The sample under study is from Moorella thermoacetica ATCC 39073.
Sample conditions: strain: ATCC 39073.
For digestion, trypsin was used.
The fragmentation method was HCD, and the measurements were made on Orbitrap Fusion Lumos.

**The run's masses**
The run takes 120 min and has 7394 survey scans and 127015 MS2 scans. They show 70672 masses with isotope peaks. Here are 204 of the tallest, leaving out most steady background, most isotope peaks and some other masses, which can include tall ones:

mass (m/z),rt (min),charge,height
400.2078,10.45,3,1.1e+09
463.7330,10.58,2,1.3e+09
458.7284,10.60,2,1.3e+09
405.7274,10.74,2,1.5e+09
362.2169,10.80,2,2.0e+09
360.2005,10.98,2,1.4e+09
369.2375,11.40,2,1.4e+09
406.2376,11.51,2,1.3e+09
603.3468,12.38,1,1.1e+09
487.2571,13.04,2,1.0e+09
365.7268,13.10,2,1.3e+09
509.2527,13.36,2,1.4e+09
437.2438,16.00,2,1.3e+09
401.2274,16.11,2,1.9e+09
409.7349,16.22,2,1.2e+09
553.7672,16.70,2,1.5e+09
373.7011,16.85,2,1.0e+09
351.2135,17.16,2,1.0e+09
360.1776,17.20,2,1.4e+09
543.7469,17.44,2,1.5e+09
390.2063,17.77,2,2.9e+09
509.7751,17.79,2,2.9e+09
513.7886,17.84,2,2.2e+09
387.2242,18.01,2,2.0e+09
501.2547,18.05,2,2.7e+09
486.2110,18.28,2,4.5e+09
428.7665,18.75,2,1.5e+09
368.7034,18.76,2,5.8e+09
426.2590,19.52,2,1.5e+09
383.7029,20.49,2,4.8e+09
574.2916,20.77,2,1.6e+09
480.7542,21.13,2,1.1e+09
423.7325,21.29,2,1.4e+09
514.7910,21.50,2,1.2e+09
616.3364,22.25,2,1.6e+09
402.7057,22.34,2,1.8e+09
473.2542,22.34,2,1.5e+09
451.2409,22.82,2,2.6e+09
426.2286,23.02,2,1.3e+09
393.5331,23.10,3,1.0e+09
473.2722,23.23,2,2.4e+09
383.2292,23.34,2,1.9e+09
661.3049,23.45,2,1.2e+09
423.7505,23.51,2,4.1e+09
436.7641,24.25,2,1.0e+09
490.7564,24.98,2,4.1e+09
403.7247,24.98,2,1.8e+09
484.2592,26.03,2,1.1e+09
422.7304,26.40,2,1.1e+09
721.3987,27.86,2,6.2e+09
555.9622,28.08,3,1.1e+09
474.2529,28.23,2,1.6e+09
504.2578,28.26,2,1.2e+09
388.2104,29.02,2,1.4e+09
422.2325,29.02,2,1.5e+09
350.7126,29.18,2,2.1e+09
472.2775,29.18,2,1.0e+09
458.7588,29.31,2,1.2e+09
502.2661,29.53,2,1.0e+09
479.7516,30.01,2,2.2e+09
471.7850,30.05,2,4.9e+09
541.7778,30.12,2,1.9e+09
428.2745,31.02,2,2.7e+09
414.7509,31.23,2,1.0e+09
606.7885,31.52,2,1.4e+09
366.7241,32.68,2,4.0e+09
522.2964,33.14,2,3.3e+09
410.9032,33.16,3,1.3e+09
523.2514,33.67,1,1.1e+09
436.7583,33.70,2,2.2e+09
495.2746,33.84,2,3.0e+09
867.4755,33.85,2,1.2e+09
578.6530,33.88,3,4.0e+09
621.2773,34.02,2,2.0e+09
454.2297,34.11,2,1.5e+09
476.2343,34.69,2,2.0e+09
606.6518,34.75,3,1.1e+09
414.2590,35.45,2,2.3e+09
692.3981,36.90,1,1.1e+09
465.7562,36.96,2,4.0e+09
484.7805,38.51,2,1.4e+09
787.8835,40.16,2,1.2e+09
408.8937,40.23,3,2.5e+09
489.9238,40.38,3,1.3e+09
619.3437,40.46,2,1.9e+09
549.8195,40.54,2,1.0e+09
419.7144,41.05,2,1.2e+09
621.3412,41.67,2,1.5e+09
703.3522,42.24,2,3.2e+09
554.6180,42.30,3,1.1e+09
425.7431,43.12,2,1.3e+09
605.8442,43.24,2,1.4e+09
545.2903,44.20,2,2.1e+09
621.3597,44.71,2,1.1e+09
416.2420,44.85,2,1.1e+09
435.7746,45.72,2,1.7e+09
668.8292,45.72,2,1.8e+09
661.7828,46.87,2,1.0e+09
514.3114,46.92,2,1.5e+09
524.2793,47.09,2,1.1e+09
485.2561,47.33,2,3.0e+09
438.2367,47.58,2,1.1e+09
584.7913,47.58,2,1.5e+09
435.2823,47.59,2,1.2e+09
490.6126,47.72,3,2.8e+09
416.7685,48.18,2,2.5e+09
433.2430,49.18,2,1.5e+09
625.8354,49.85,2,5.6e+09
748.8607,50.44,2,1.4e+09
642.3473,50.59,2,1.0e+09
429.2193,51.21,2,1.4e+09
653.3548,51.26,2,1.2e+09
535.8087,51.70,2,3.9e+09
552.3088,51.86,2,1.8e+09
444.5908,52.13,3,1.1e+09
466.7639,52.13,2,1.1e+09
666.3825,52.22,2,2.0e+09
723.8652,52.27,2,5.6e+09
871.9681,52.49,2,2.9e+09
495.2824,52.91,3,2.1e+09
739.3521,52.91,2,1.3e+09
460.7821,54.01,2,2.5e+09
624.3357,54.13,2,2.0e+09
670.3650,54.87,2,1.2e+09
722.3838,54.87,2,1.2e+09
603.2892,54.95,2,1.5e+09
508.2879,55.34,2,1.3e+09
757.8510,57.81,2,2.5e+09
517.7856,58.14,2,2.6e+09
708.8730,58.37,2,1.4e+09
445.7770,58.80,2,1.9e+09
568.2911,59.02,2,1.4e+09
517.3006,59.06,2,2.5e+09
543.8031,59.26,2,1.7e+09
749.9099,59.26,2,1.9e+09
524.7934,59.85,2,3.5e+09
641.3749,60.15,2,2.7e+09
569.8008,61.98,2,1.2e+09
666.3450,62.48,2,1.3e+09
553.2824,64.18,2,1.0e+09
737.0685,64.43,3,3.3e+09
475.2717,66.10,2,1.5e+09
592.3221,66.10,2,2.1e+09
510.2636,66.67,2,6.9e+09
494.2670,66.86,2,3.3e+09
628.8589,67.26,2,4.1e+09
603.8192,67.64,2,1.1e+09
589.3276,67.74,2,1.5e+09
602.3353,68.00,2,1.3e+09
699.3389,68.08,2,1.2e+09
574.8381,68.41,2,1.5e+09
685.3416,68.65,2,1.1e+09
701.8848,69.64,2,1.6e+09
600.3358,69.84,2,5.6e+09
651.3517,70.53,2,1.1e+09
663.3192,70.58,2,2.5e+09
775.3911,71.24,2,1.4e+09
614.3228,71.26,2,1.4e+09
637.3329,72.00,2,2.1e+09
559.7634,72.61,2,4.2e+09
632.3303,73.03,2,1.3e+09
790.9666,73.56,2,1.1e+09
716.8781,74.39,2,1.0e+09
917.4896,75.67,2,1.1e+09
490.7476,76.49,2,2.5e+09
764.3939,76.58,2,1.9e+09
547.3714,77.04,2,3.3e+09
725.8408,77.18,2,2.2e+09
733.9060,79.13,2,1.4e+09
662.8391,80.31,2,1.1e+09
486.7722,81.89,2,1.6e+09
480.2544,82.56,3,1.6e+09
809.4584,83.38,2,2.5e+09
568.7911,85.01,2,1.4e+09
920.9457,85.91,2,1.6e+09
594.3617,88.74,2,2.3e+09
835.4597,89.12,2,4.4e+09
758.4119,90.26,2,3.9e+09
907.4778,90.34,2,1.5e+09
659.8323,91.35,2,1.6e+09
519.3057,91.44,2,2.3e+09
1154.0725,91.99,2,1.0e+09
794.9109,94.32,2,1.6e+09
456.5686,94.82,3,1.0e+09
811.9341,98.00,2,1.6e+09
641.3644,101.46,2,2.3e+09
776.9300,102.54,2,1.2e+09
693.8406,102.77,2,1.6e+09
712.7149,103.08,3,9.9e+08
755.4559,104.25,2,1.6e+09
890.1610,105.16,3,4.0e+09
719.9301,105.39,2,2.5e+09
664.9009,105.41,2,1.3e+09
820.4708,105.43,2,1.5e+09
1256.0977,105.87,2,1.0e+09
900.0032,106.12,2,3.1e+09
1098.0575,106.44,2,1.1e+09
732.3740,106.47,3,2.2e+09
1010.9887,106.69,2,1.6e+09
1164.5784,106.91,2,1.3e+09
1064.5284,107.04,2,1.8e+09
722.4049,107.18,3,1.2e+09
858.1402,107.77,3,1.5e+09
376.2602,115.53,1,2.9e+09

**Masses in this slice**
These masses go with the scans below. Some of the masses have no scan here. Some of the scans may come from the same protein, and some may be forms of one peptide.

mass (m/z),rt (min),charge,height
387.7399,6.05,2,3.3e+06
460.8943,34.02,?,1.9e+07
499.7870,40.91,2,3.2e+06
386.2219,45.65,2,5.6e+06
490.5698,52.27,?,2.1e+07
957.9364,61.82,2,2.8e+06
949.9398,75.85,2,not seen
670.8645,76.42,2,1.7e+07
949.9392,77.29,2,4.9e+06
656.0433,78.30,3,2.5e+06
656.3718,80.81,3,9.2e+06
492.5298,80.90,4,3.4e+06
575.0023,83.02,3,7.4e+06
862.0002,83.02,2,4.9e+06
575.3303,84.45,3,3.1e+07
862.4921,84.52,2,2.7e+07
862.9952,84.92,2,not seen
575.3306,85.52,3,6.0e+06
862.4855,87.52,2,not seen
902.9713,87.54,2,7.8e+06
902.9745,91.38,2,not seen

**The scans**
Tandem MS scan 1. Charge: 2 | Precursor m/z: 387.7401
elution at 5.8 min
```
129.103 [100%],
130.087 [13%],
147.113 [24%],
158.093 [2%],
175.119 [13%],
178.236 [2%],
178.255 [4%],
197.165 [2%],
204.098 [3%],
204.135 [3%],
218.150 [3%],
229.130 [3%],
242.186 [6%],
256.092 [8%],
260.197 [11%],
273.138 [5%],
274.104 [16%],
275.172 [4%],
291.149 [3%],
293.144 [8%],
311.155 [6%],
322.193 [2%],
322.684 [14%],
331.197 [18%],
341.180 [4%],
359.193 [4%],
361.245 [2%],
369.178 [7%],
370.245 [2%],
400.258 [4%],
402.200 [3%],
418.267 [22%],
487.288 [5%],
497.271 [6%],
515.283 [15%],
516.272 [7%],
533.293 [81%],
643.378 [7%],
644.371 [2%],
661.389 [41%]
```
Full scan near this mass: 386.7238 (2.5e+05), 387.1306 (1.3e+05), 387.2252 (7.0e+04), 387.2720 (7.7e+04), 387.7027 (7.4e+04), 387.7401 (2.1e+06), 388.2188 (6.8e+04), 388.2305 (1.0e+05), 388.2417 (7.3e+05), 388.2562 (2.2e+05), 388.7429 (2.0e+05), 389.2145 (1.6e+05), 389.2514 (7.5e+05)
What each peak is: [(129.103, "y1-H2O"), (130.087, "y1-NH3"), (147.113, "y1"), (242.186, "b2"), (256.092, "int. N(deam)GT-H2O"), (260.197, "y2"), (274.104, "int. N(deam)GT"), (322.193, "y6-H2O++"), (322.684, "y6-NH3++"), (331.197, "y6++"), (361.245, "y3"), (400.258, "y4-H2O"), (402.200, "int. KN(deam)GT"), (418.267, "y4"), (487.288, "a5"), (497.271, "b5-H2O"), (515.283, "b5"), (516.272, "y5-NH3"), (533.293, "y5"), (643.378, "y6-H2O"), (661.389, "y6")]
Assignment: IKN(deam)GTIK
Probability correct: 99%

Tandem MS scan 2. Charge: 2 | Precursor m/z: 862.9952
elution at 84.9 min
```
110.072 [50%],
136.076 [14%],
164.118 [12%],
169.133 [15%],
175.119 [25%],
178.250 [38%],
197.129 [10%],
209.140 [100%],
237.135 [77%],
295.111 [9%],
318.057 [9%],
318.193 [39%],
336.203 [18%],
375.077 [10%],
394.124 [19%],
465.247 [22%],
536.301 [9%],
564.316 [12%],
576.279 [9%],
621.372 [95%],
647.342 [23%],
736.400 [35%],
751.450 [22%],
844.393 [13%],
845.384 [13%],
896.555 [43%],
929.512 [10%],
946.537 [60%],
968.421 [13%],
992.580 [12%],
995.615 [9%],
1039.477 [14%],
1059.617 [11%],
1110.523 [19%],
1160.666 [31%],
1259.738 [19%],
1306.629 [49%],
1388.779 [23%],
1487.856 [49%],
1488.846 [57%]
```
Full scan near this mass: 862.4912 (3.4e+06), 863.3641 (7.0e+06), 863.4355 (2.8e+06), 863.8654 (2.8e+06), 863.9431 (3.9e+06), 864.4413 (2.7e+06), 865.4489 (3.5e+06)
What each peak is: [(110.072, "immonium H"), (136.076, "immonium Y"), (175.119, "y1"), (209.140, "a2"), (237.135, "b2"), (318.193, "b3-H2O"), (336.203, "b3"), (465.247, "b4"), (564.316, "b5"), (621.372, "y5"), (736.400, "y6"), (929.512, "y8-NH3"), (946.537, "y8"), (1059.617, "y9"), (1160.666, "y10"), (1259.738, "y11"), (1388.779, "y12"), (1487.856, "y13")]
Assignment: HVVEVTIPLN(deam)GYILR isolated at M+1
Probability correct: 65%
Close rivals: something else (35%)

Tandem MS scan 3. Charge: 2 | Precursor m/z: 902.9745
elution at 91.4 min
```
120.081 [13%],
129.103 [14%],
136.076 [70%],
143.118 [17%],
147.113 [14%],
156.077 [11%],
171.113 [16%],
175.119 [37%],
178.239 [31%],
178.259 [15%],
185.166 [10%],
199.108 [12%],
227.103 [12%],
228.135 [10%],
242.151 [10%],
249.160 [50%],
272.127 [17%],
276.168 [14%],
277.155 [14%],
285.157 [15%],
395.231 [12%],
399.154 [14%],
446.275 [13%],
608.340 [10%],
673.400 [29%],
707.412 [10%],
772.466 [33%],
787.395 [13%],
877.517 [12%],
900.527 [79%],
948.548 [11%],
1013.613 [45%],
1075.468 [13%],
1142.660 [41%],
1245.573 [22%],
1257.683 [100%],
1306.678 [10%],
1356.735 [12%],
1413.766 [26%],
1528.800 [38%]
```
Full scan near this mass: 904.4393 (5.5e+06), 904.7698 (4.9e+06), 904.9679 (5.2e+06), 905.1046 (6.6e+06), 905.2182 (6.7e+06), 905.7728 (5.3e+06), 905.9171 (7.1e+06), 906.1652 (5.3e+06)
What each peak is: [(136.076, "immonium Y"), (143.118, "int. AV-CO"), (171.113, "int. AV"), (175.119, "y1"), (228.135, "int. QV"), (242.151, "int. IQ"), (249.160, "a2"), (272.127, "int. DGV"), (276.168, "y2"), (277.155, "b2"), (446.275, "y4"), (673.400, "y6"), (772.466, "y7"), (900.527, "y8"), (1013.613, "y9"), (1142.660, "y10"), (1257.683, "y11"), (1413.766, "y13"), (1528.800, "y14")]
Assignment: YLDGVDEIQVNLAVTR
Probability correct: 99%

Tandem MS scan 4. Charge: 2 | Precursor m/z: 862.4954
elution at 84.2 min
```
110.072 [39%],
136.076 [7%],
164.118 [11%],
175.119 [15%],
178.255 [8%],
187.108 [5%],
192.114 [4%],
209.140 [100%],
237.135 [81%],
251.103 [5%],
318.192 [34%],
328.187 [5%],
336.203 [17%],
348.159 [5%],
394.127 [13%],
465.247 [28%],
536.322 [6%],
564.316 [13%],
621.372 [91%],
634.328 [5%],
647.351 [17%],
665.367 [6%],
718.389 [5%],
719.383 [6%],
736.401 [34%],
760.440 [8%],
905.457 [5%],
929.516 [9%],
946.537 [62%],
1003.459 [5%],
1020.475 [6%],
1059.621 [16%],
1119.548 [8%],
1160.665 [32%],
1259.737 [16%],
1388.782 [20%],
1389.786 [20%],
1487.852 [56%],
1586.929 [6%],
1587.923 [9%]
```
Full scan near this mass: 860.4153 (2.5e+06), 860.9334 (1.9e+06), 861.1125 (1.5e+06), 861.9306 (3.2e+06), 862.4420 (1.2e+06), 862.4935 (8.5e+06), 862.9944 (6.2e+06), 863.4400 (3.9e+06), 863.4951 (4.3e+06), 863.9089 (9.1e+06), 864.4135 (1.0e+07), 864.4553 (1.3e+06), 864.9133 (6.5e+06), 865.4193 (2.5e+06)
What each peak is: [(110.072, "immonium H"), (136.076, "immonium Y"), (175.119, "y1"), (209.140, "a2"), (237.135, "b2"), (318.192, "b3-H2O"), (328.187, "int. VVE"), (336.203, "b3"), (465.247, "b4"), (536.322, "a5"), (564.316, "b5"), (621.372, "y5"), (647.351, "b6-H2O"), (665.367, "b6"), (736.401, "y6"), (760.440, "b7-H2O"), (929.516, "y8-NH3"), (946.537, "y8"), (1059.621, "y9"), (1160.665, "y10"), (1259.737, "y11"), (1388.782, "y12"), (1389.786, "y12 13C"), (1487.852, "y13"), (1586.929, "y14"), (1587.923, "y14 13C")]
Assignment: HVVEVTIPLN(deam)GYILR
Probability correct: 99%

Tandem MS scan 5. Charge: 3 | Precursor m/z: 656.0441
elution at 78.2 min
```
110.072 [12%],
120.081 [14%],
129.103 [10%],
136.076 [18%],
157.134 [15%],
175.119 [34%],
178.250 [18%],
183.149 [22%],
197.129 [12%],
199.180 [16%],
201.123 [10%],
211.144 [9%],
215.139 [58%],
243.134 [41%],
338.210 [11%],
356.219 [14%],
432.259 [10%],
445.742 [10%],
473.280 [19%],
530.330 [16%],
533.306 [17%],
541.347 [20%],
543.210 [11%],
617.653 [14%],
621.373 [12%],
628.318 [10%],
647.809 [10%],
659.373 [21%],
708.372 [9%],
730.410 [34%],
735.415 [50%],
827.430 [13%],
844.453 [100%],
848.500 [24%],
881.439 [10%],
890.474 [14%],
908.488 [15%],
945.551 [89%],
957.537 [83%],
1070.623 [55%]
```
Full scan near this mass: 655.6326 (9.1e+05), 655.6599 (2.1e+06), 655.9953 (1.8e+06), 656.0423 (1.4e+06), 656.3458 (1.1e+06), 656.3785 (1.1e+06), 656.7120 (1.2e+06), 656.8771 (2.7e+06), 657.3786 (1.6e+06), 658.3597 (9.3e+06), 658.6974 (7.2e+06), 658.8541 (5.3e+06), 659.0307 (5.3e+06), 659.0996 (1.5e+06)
What each peak is: [(110.072, "immonium H"), (136.076, "immonium Y"), (175.119, "y1"), (445.742, "b8-H2O++"), (473.280, "y8++"), (621.373, "y5"), (708.372, "b6"), (735.415, "y6"), (848.500, "y7"), (890.474, "b8-H2O"), (908.488, "b8"), (945.551, "y8")]
Assignment: DKHVVEVTIPLNGYILR
Probability correct: 90%
Probable co-eluting peptide: EIILNAELIER, 2+, precursor 656.88. Ions: b2 243.134, b3 356.219, y4 530.330, y5 659.373, y6 730.410, y7 844.453, y8 957.537, y9 1070.623

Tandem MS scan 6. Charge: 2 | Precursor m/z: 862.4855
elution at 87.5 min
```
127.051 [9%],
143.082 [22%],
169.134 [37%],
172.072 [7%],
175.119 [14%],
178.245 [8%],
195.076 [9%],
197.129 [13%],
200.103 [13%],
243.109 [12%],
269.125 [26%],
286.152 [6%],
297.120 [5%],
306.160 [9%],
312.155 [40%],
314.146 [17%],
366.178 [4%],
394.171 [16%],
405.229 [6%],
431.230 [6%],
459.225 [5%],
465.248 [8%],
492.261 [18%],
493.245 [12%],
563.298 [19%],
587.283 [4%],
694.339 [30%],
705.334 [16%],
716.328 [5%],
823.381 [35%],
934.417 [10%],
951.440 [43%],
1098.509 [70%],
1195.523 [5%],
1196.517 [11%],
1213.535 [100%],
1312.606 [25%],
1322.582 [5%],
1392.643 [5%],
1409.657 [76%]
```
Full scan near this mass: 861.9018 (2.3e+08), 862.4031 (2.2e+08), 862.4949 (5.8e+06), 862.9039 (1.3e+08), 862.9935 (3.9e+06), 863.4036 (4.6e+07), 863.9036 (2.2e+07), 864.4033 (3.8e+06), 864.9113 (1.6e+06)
What each peak is: no assignments
Assignment: none found

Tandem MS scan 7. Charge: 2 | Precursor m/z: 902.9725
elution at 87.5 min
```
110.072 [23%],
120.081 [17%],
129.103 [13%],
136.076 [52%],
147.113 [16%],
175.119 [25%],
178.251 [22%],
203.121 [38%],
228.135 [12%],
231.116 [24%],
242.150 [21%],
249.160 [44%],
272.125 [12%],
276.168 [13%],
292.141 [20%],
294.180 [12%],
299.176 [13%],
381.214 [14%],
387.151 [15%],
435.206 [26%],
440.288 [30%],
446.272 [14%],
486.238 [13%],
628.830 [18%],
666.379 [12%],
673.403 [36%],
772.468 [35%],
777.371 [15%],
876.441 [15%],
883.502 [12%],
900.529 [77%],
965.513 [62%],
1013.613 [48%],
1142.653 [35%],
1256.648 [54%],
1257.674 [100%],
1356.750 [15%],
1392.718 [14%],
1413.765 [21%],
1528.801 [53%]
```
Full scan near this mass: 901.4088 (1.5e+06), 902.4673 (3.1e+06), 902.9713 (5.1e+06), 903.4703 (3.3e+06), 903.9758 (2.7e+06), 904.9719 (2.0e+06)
Same precursor as scan 3, but 4 min earlier. Shared peaks include that scan's y6, y7, y8, y9, y10, y11, y13 and y14.
What each peak is: [(136.076, "immonium Y"), (175.119, "y1"), (228.135, "int. QV"), (242.150, "int. IQ"), (249.160, "a2"), (272.125, "int. DGV"), (276.168, "y2"), (387.151, "int. DGVD"), (446.272, "y4"), (673.403, "y6"), (772.468, "y7"), (883.502, "y8-NH3"), (900.529, "y8"), (1013.613, "y9"), (1142.653, "y10"), (1257.674, "y11"), (1356.750, "y12"), (1413.765, "y13"), (1528.801, "y14")]
Assignment: YLDGVDEIQVNLAVTR
Probability correct: 99%

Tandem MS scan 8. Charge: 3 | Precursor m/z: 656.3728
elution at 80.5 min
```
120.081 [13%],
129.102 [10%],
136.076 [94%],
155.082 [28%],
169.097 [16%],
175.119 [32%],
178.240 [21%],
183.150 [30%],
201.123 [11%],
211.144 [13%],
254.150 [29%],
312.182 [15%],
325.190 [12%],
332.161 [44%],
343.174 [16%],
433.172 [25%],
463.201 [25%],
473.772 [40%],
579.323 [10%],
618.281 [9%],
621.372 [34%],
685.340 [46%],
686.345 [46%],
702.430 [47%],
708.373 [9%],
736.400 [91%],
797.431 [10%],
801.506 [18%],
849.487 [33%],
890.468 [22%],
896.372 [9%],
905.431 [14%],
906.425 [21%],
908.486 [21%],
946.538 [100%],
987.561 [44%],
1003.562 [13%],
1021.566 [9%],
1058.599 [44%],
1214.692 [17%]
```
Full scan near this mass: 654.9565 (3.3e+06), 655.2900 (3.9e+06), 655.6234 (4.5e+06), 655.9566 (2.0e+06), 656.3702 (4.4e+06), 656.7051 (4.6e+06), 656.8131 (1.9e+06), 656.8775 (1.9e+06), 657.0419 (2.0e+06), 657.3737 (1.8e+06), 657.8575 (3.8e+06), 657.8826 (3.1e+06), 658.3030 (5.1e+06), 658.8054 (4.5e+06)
Compared with scan 5, the neutral mass is about 0.99 Da heavier. Shared peaks include that scan's b6, b8, y1 and y5. Shifted by that mass, divided by the ion's charge: scan 5's y6 to 736.400, y7 to 849.487, y8 to 946.538, y8++ to 473.772.
What each peak is: [(136.076, "immonium Y"), (175.119, "y1"), (183.150, "int. IP-CO"), (201.123, "int. VT"), (211.144, "int. IP"), (473.772, "y8++"), (579.323, "b5"), (621.372, "y5"), (708.373, "b6"), (736.400, "y6"), (849.487, "y7"), (890.468, "b8-H2O"), (908.486, "b8"), (946.538, "y8"), (1003.562, "b9-H2O"), (1021.566, "b9")]
Assignment: DKHVVEVTIPLN(deam)GYILR
Probability correct: 98%

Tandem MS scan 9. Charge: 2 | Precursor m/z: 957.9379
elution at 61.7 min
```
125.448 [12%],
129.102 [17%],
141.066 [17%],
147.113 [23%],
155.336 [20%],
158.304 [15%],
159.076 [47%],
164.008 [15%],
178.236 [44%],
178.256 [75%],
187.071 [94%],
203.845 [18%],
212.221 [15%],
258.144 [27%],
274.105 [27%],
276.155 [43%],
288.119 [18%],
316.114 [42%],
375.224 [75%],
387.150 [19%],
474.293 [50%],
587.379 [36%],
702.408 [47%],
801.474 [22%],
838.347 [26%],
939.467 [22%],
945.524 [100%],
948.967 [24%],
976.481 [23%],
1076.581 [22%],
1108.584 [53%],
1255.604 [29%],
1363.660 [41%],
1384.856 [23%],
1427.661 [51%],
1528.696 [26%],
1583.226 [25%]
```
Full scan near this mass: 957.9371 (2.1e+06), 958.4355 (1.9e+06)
What each peak is: [(129.102, "y1-H2O"), (147.113, "y1"), (159.076, "a2"), (187.071, "b2"), (258.144, "y2-H2O"), (274.105, "int. TGD"), (276.155, "y2"), (288.119, "a3"), (316.114, "b3"), (375.224, "y3"), (387.150, "b4"), (474.293, "y4"), (587.379, "y5"), (702.408, "y6"), (801.474, "y7"), (945.524, "y9"), (1108.584, "y10"), (1427.661, "y13")]
Assignment: GEEATGDM(ox)YGSVDLVVEK
Probability correct: 99%

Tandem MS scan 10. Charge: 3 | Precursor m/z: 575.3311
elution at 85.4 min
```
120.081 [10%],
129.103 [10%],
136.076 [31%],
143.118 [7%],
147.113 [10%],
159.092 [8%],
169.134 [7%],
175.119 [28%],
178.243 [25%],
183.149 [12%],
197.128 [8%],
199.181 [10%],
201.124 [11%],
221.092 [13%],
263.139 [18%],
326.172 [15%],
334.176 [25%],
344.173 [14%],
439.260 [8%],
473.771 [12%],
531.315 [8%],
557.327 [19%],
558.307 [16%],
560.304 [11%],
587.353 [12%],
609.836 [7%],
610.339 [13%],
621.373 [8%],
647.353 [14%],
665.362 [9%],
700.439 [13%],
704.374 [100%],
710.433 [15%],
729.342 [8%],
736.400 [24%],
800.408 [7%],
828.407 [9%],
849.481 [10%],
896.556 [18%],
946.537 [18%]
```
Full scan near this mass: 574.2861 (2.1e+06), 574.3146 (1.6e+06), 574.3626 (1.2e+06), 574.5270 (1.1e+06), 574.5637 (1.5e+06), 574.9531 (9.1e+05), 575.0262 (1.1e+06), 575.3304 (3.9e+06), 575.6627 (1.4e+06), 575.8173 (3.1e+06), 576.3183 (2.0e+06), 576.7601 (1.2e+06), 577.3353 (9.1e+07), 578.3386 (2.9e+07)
The same neutral mass as scan 4, in a different charge state. The peaks in common include that scan's b6, y1, y5, y6 and y8.
What each peak is: [(136.076, "immonium Y"), (175.119, "y1"), (326.172, "int. PLN(deam)"), (334.176, "int. GYI"), (473.771, "y8++"), (621.373, "y5"), (647.353, "b6-H2O"), (665.362, "b6"), (736.400, "y6"), (849.481, "y7"), (946.537, "y8")]
Assignment: HVVEVTIPLN(deam)GYILR
Probability correct: 90%

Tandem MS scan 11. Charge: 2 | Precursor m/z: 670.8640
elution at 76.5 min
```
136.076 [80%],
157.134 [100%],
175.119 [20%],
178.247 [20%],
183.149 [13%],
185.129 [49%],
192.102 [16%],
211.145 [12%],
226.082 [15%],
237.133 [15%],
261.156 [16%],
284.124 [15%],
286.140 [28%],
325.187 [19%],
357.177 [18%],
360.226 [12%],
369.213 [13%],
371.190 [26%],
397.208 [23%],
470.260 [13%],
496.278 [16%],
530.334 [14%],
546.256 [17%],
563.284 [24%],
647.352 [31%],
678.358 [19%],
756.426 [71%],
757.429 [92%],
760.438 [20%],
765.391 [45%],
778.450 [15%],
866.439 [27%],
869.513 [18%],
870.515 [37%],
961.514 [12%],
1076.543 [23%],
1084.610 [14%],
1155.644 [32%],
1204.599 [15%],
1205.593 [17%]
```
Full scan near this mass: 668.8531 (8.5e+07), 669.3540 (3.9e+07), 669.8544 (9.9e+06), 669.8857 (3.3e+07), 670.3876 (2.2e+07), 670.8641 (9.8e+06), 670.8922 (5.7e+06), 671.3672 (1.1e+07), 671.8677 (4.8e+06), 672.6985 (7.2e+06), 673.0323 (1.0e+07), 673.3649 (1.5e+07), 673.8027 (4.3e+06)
What each peak is: [(136.076, "immonium Y"), (237.133, "b2"), (546.256, "y5-NH3"), (563.284, "y5"), (647.352, "b6-H2O"), (760.438, "b7-H2O"), (778.450, "b7"), (1084.610, "b10-H2O")]
Assignment: HVVEVTIPLNGY
Probability correct: 50%
Close rivals: something else (50%)

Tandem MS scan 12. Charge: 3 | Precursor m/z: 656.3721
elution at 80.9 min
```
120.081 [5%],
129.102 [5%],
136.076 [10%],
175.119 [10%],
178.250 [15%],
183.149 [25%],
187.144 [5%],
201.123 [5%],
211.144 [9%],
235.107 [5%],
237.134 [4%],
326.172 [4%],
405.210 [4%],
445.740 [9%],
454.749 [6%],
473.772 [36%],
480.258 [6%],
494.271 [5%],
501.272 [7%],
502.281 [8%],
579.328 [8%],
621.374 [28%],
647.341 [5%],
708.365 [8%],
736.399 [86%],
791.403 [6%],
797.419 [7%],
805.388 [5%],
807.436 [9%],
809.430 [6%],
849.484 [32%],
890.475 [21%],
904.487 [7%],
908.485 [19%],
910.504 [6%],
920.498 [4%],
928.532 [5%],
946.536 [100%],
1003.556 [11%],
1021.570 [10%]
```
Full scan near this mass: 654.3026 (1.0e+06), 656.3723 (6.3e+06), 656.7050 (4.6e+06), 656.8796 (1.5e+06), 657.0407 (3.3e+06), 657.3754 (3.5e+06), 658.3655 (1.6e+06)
The same precursor as scan 8 and at about the same time. Shared peaks include scan 8's b8, b9, y1, y5, y6, y7, y8 and y8++.
What each peak is: [(136.076, "immonium Y"), (175.119, "y1"), (183.149, "int. IP-CO"), (201.123, "int. VT"), (211.144, "int. IP"), (237.134, "int. HV"), (326.172, "int. PLN(deam)"), (445.740, "b8-H2O++"), (454.749, "b8++"), (473.772, "y8++"), (480.258, "b4"), (502.281, "b9-H2O++"), (579.328, "b5"), (621.374, "y5"), (708.365, "b6"), (736.399, "y6"), (807.436, "b7"), (849.484, "y7"), (890.475, "b8-H2O"), (908.485, "b8"), (946.536, "y8"), (1003.556, "b9-H2O"), (1021.570, "b9")]
Assignment: DKHVVEVTIPLN(deam)GYILR
Probability correct: 99%

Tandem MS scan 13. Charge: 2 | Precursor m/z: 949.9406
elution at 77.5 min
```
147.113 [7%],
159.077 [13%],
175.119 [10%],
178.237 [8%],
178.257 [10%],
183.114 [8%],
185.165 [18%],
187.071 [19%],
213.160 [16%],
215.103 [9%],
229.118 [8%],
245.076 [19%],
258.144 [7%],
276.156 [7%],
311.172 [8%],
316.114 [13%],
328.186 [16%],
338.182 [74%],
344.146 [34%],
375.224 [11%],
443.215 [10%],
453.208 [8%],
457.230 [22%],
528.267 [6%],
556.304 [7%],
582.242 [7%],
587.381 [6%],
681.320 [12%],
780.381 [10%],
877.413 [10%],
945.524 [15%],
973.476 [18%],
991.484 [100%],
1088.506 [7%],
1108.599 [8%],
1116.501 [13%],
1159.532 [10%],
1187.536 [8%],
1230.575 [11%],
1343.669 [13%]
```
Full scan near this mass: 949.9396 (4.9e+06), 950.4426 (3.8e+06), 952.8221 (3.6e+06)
Against scan 9, the neutral mass is about 15.99 Da lighter. The peaks in common include scan 9's b2, b3, y1, y2, y3, y5, y9 and y10.
What each peak is: [(147.113, "y1"), (159.077, "a2"), (187.071, "b2"), (258.144, "y2-H2O"), (276.156, "y2"), (316.114, "b3"), (375.224, "y3"), (587.381, "y5"), (945.524, "y9"), (1108.599, "y10")]
Assignment: GEEATGDMYGSVDLVVEK
Probability correct: 90%

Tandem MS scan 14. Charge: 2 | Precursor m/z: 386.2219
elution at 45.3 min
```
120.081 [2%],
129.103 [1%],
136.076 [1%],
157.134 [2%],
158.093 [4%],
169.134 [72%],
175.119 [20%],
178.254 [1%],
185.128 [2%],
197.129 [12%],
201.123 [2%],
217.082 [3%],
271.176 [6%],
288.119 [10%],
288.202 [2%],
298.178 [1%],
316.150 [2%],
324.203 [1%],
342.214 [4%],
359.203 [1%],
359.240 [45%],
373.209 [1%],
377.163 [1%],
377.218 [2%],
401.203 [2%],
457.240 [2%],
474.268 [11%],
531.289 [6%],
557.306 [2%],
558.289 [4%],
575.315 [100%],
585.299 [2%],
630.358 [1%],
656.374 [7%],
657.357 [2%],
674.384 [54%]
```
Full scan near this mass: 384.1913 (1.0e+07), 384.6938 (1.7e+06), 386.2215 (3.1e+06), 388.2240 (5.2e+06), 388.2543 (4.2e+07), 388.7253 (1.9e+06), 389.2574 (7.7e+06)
What each peak is: [(157.134, "int. AL-CO"), (158.093, "y1-NH3"), (169.134, "a2"), (175.119, "y1"), (185.128, "int. AL"), (197.129, "b2"), (201.123, "int. VT"), (217.082, "int. TD"), (271.176, "y2-NH3"), (288.119, "int. TDA"), (288.202, "y2"), (298.178, "b3"), (316.150, "int. VTD"), (342.214, "y3-NH3"), (359.240, "y3"), (377.218, "precursor-H2O++"), (401.203, "int. TDAL"), (457.240, "y4-NH3"), (474.268, "y4"), (557.306, "y5-H2O"), (558.289, "y5-NH3"), (575.315, "y5"), (656.374, "y6-H2O"), (657.357, "y6-NH3"), (674.384, "y6")]
Assignment: PVTDALR
Probability correct: 99%

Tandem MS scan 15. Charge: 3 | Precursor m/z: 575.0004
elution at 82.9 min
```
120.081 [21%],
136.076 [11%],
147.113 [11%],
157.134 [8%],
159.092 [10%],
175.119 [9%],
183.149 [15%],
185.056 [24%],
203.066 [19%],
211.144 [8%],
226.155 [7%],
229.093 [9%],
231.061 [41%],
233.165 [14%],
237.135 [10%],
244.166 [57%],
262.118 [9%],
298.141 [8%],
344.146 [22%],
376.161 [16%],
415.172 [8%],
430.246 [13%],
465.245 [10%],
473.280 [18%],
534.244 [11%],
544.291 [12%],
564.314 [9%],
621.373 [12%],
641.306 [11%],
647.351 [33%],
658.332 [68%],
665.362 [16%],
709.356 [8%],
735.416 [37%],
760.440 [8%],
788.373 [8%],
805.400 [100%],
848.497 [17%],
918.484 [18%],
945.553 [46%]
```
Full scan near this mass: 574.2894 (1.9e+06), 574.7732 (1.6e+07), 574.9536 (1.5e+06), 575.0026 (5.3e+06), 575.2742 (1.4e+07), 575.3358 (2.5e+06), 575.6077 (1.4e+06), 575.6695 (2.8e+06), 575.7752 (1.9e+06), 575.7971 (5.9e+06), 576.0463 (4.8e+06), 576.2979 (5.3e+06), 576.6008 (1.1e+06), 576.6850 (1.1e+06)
Against scan 10, the neutral mass is about 0.99 Da lighter. The peaks in common include scan 10's b6, y1 and y5. Moved by the same mass, divided by the ion's charge: that scan's y6 to 735.416, y7 to 848.497, y8 to 945.553, y8++ to 473.280.
What each peak is: [(136.076, "immonium Y"), (175.119, "y1"), (237.135, "b2"), (465.245, "b4"), (473.280, "y8++"), (564.314, "b5"), (621.373, "y5"), (647.351, "b6-H2O"), (665.362, "b6"), (735.416, "y6"), (760.440, "b7-H2O"), (848.497, "y7"), (945.553, "y8")]
Assignment: HVVEVTIPLNGYILR
Probability correct: 99%
Probable co-eluting peptide: DDLFNNWPK, 2+, precursor 574.77. Ions: y1 147.113, b2 231.061, y2 244.166, b3 344.146, y3 430.246, y4 544.291, y5 658.332, y6 805.400, y7 918.484

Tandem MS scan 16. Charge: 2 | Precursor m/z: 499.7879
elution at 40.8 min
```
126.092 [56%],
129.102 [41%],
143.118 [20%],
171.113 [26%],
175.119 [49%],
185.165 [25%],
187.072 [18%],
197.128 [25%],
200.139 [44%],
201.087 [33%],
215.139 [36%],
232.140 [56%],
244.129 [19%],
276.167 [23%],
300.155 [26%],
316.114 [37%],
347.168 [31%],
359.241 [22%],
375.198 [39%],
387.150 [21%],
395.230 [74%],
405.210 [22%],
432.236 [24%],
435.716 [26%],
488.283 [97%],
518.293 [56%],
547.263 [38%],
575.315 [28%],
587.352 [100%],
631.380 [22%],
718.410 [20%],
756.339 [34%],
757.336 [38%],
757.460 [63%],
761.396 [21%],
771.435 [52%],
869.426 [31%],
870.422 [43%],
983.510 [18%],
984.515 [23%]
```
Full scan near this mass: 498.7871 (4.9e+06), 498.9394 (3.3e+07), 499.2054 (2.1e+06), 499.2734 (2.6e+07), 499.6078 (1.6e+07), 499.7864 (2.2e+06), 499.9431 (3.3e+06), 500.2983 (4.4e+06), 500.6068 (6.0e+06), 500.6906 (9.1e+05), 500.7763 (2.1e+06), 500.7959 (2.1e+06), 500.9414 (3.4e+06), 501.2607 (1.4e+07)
Against scan 14, this peptide measures about 227.13 Da heavier. Shared peaks include that scan's y1, y3 and y5.
What each peak is: [(175.119, "y1"), (200.139, "a2"), (359.241, "y3"), (575.315, "y5"), (771.435, "y7")]
Assignment: NLPVTDALR
Probability correct: 90%

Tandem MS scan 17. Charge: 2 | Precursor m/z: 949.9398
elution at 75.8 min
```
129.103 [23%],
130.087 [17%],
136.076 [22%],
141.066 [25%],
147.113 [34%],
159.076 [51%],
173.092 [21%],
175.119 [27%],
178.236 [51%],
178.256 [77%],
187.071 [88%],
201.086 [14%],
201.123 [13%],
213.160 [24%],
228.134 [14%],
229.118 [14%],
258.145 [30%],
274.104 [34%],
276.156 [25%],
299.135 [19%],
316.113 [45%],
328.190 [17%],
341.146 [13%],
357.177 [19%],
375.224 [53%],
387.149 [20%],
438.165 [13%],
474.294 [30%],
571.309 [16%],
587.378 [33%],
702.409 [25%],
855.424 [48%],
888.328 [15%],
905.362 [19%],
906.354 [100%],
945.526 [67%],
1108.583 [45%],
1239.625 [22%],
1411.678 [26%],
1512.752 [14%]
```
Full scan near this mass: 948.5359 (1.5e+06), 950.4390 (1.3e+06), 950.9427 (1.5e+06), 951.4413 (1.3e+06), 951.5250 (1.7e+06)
Same precursor as scan 13, but 2 min earlier. The peaks in common include that scan's b2, b3, y1, y2, y3, y5, y9 and y10.
What each peak is: [(129.103, "y1-H2O"), (130.087, "y1-NH3"), (136.076, "immonium Y"), (147.113, "y1"), (159.076, "a2"), (173.092, "int. AT"), (187.071, "b2"), (201.086, "int. EA"), (201.123, "int. DL-CO"), (213.160, "int. LV"), (229.118, "int. DL"), (258.145, "y2-H2O"), (274.104, "int. TGD"), (276.156, "y2"), (316.113, "b3"), (375.224, "y3"), (387.149, "b4"), (474.294, "y4"), (587.378, "y5"), (702.409, "y6"), (945.526, "y9"), (1108.583, "y10"), (1239.625, "y11"), (1411.678, "y13")]
Assignment: GEEATGDMYGSVDLVVEK
Probability correct: 99%

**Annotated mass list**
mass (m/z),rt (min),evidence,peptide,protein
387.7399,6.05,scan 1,IKN(deam)GTIK,hpf
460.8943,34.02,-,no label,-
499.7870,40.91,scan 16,NLPVTDALR,hpf
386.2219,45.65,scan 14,PVTDALR,hpf
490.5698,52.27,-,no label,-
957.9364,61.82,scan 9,GEEATGDM(ox)YGSVDLVVEK,hpf
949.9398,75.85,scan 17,GEEATGDMYGSVDLVVEK,hpf
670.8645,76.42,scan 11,HVVEVTIPLNGY (uncertain),"hpf, if the peptide is right"
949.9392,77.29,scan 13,GEEATGDMYGSVDLVVEK,hpf
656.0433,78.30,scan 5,DKHVVEVTIPLNGYILR,hpf
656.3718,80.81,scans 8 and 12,DKHVVEVTIPLN(deam)GYILR,hpf
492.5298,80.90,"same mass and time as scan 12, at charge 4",DKHVVEVTIPLN(deam)GYILR,hpf
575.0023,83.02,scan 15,HVVEVTIPLNGYILR,hpf
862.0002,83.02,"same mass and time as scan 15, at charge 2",HVVEVTIPLNGYILR,hpf
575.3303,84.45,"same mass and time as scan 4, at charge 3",HVVEVTIPLN(deam)GYILR,hpf
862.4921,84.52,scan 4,HVVEVTIPLN(deam)GYILR,hpf
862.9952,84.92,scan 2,HVVEVTIPLN(deam)GYILR isolated at M+1 (uncertain),"hpf, if the peptide is right"
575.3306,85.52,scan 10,HVVEVTIPLN(deam)GYILR,hpf
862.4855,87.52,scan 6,no label,-
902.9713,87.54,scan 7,YLDGVDEIQVNLAVTR,hpf
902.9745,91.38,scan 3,YLDGVDEIQVNLAVTR,hpf

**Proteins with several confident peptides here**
- Scans 1, 3, 4, 5, 7, 8, 9, 10, 12, 13, 14, 15, 16 and 17: 7 peptides of Ribosome hibernation promoting factor (hpf, Q2RLX7). These scans cover residues 24-32, 45-95 and 111-117 of its 190 residues. Scans 2 and 11 may belong here too.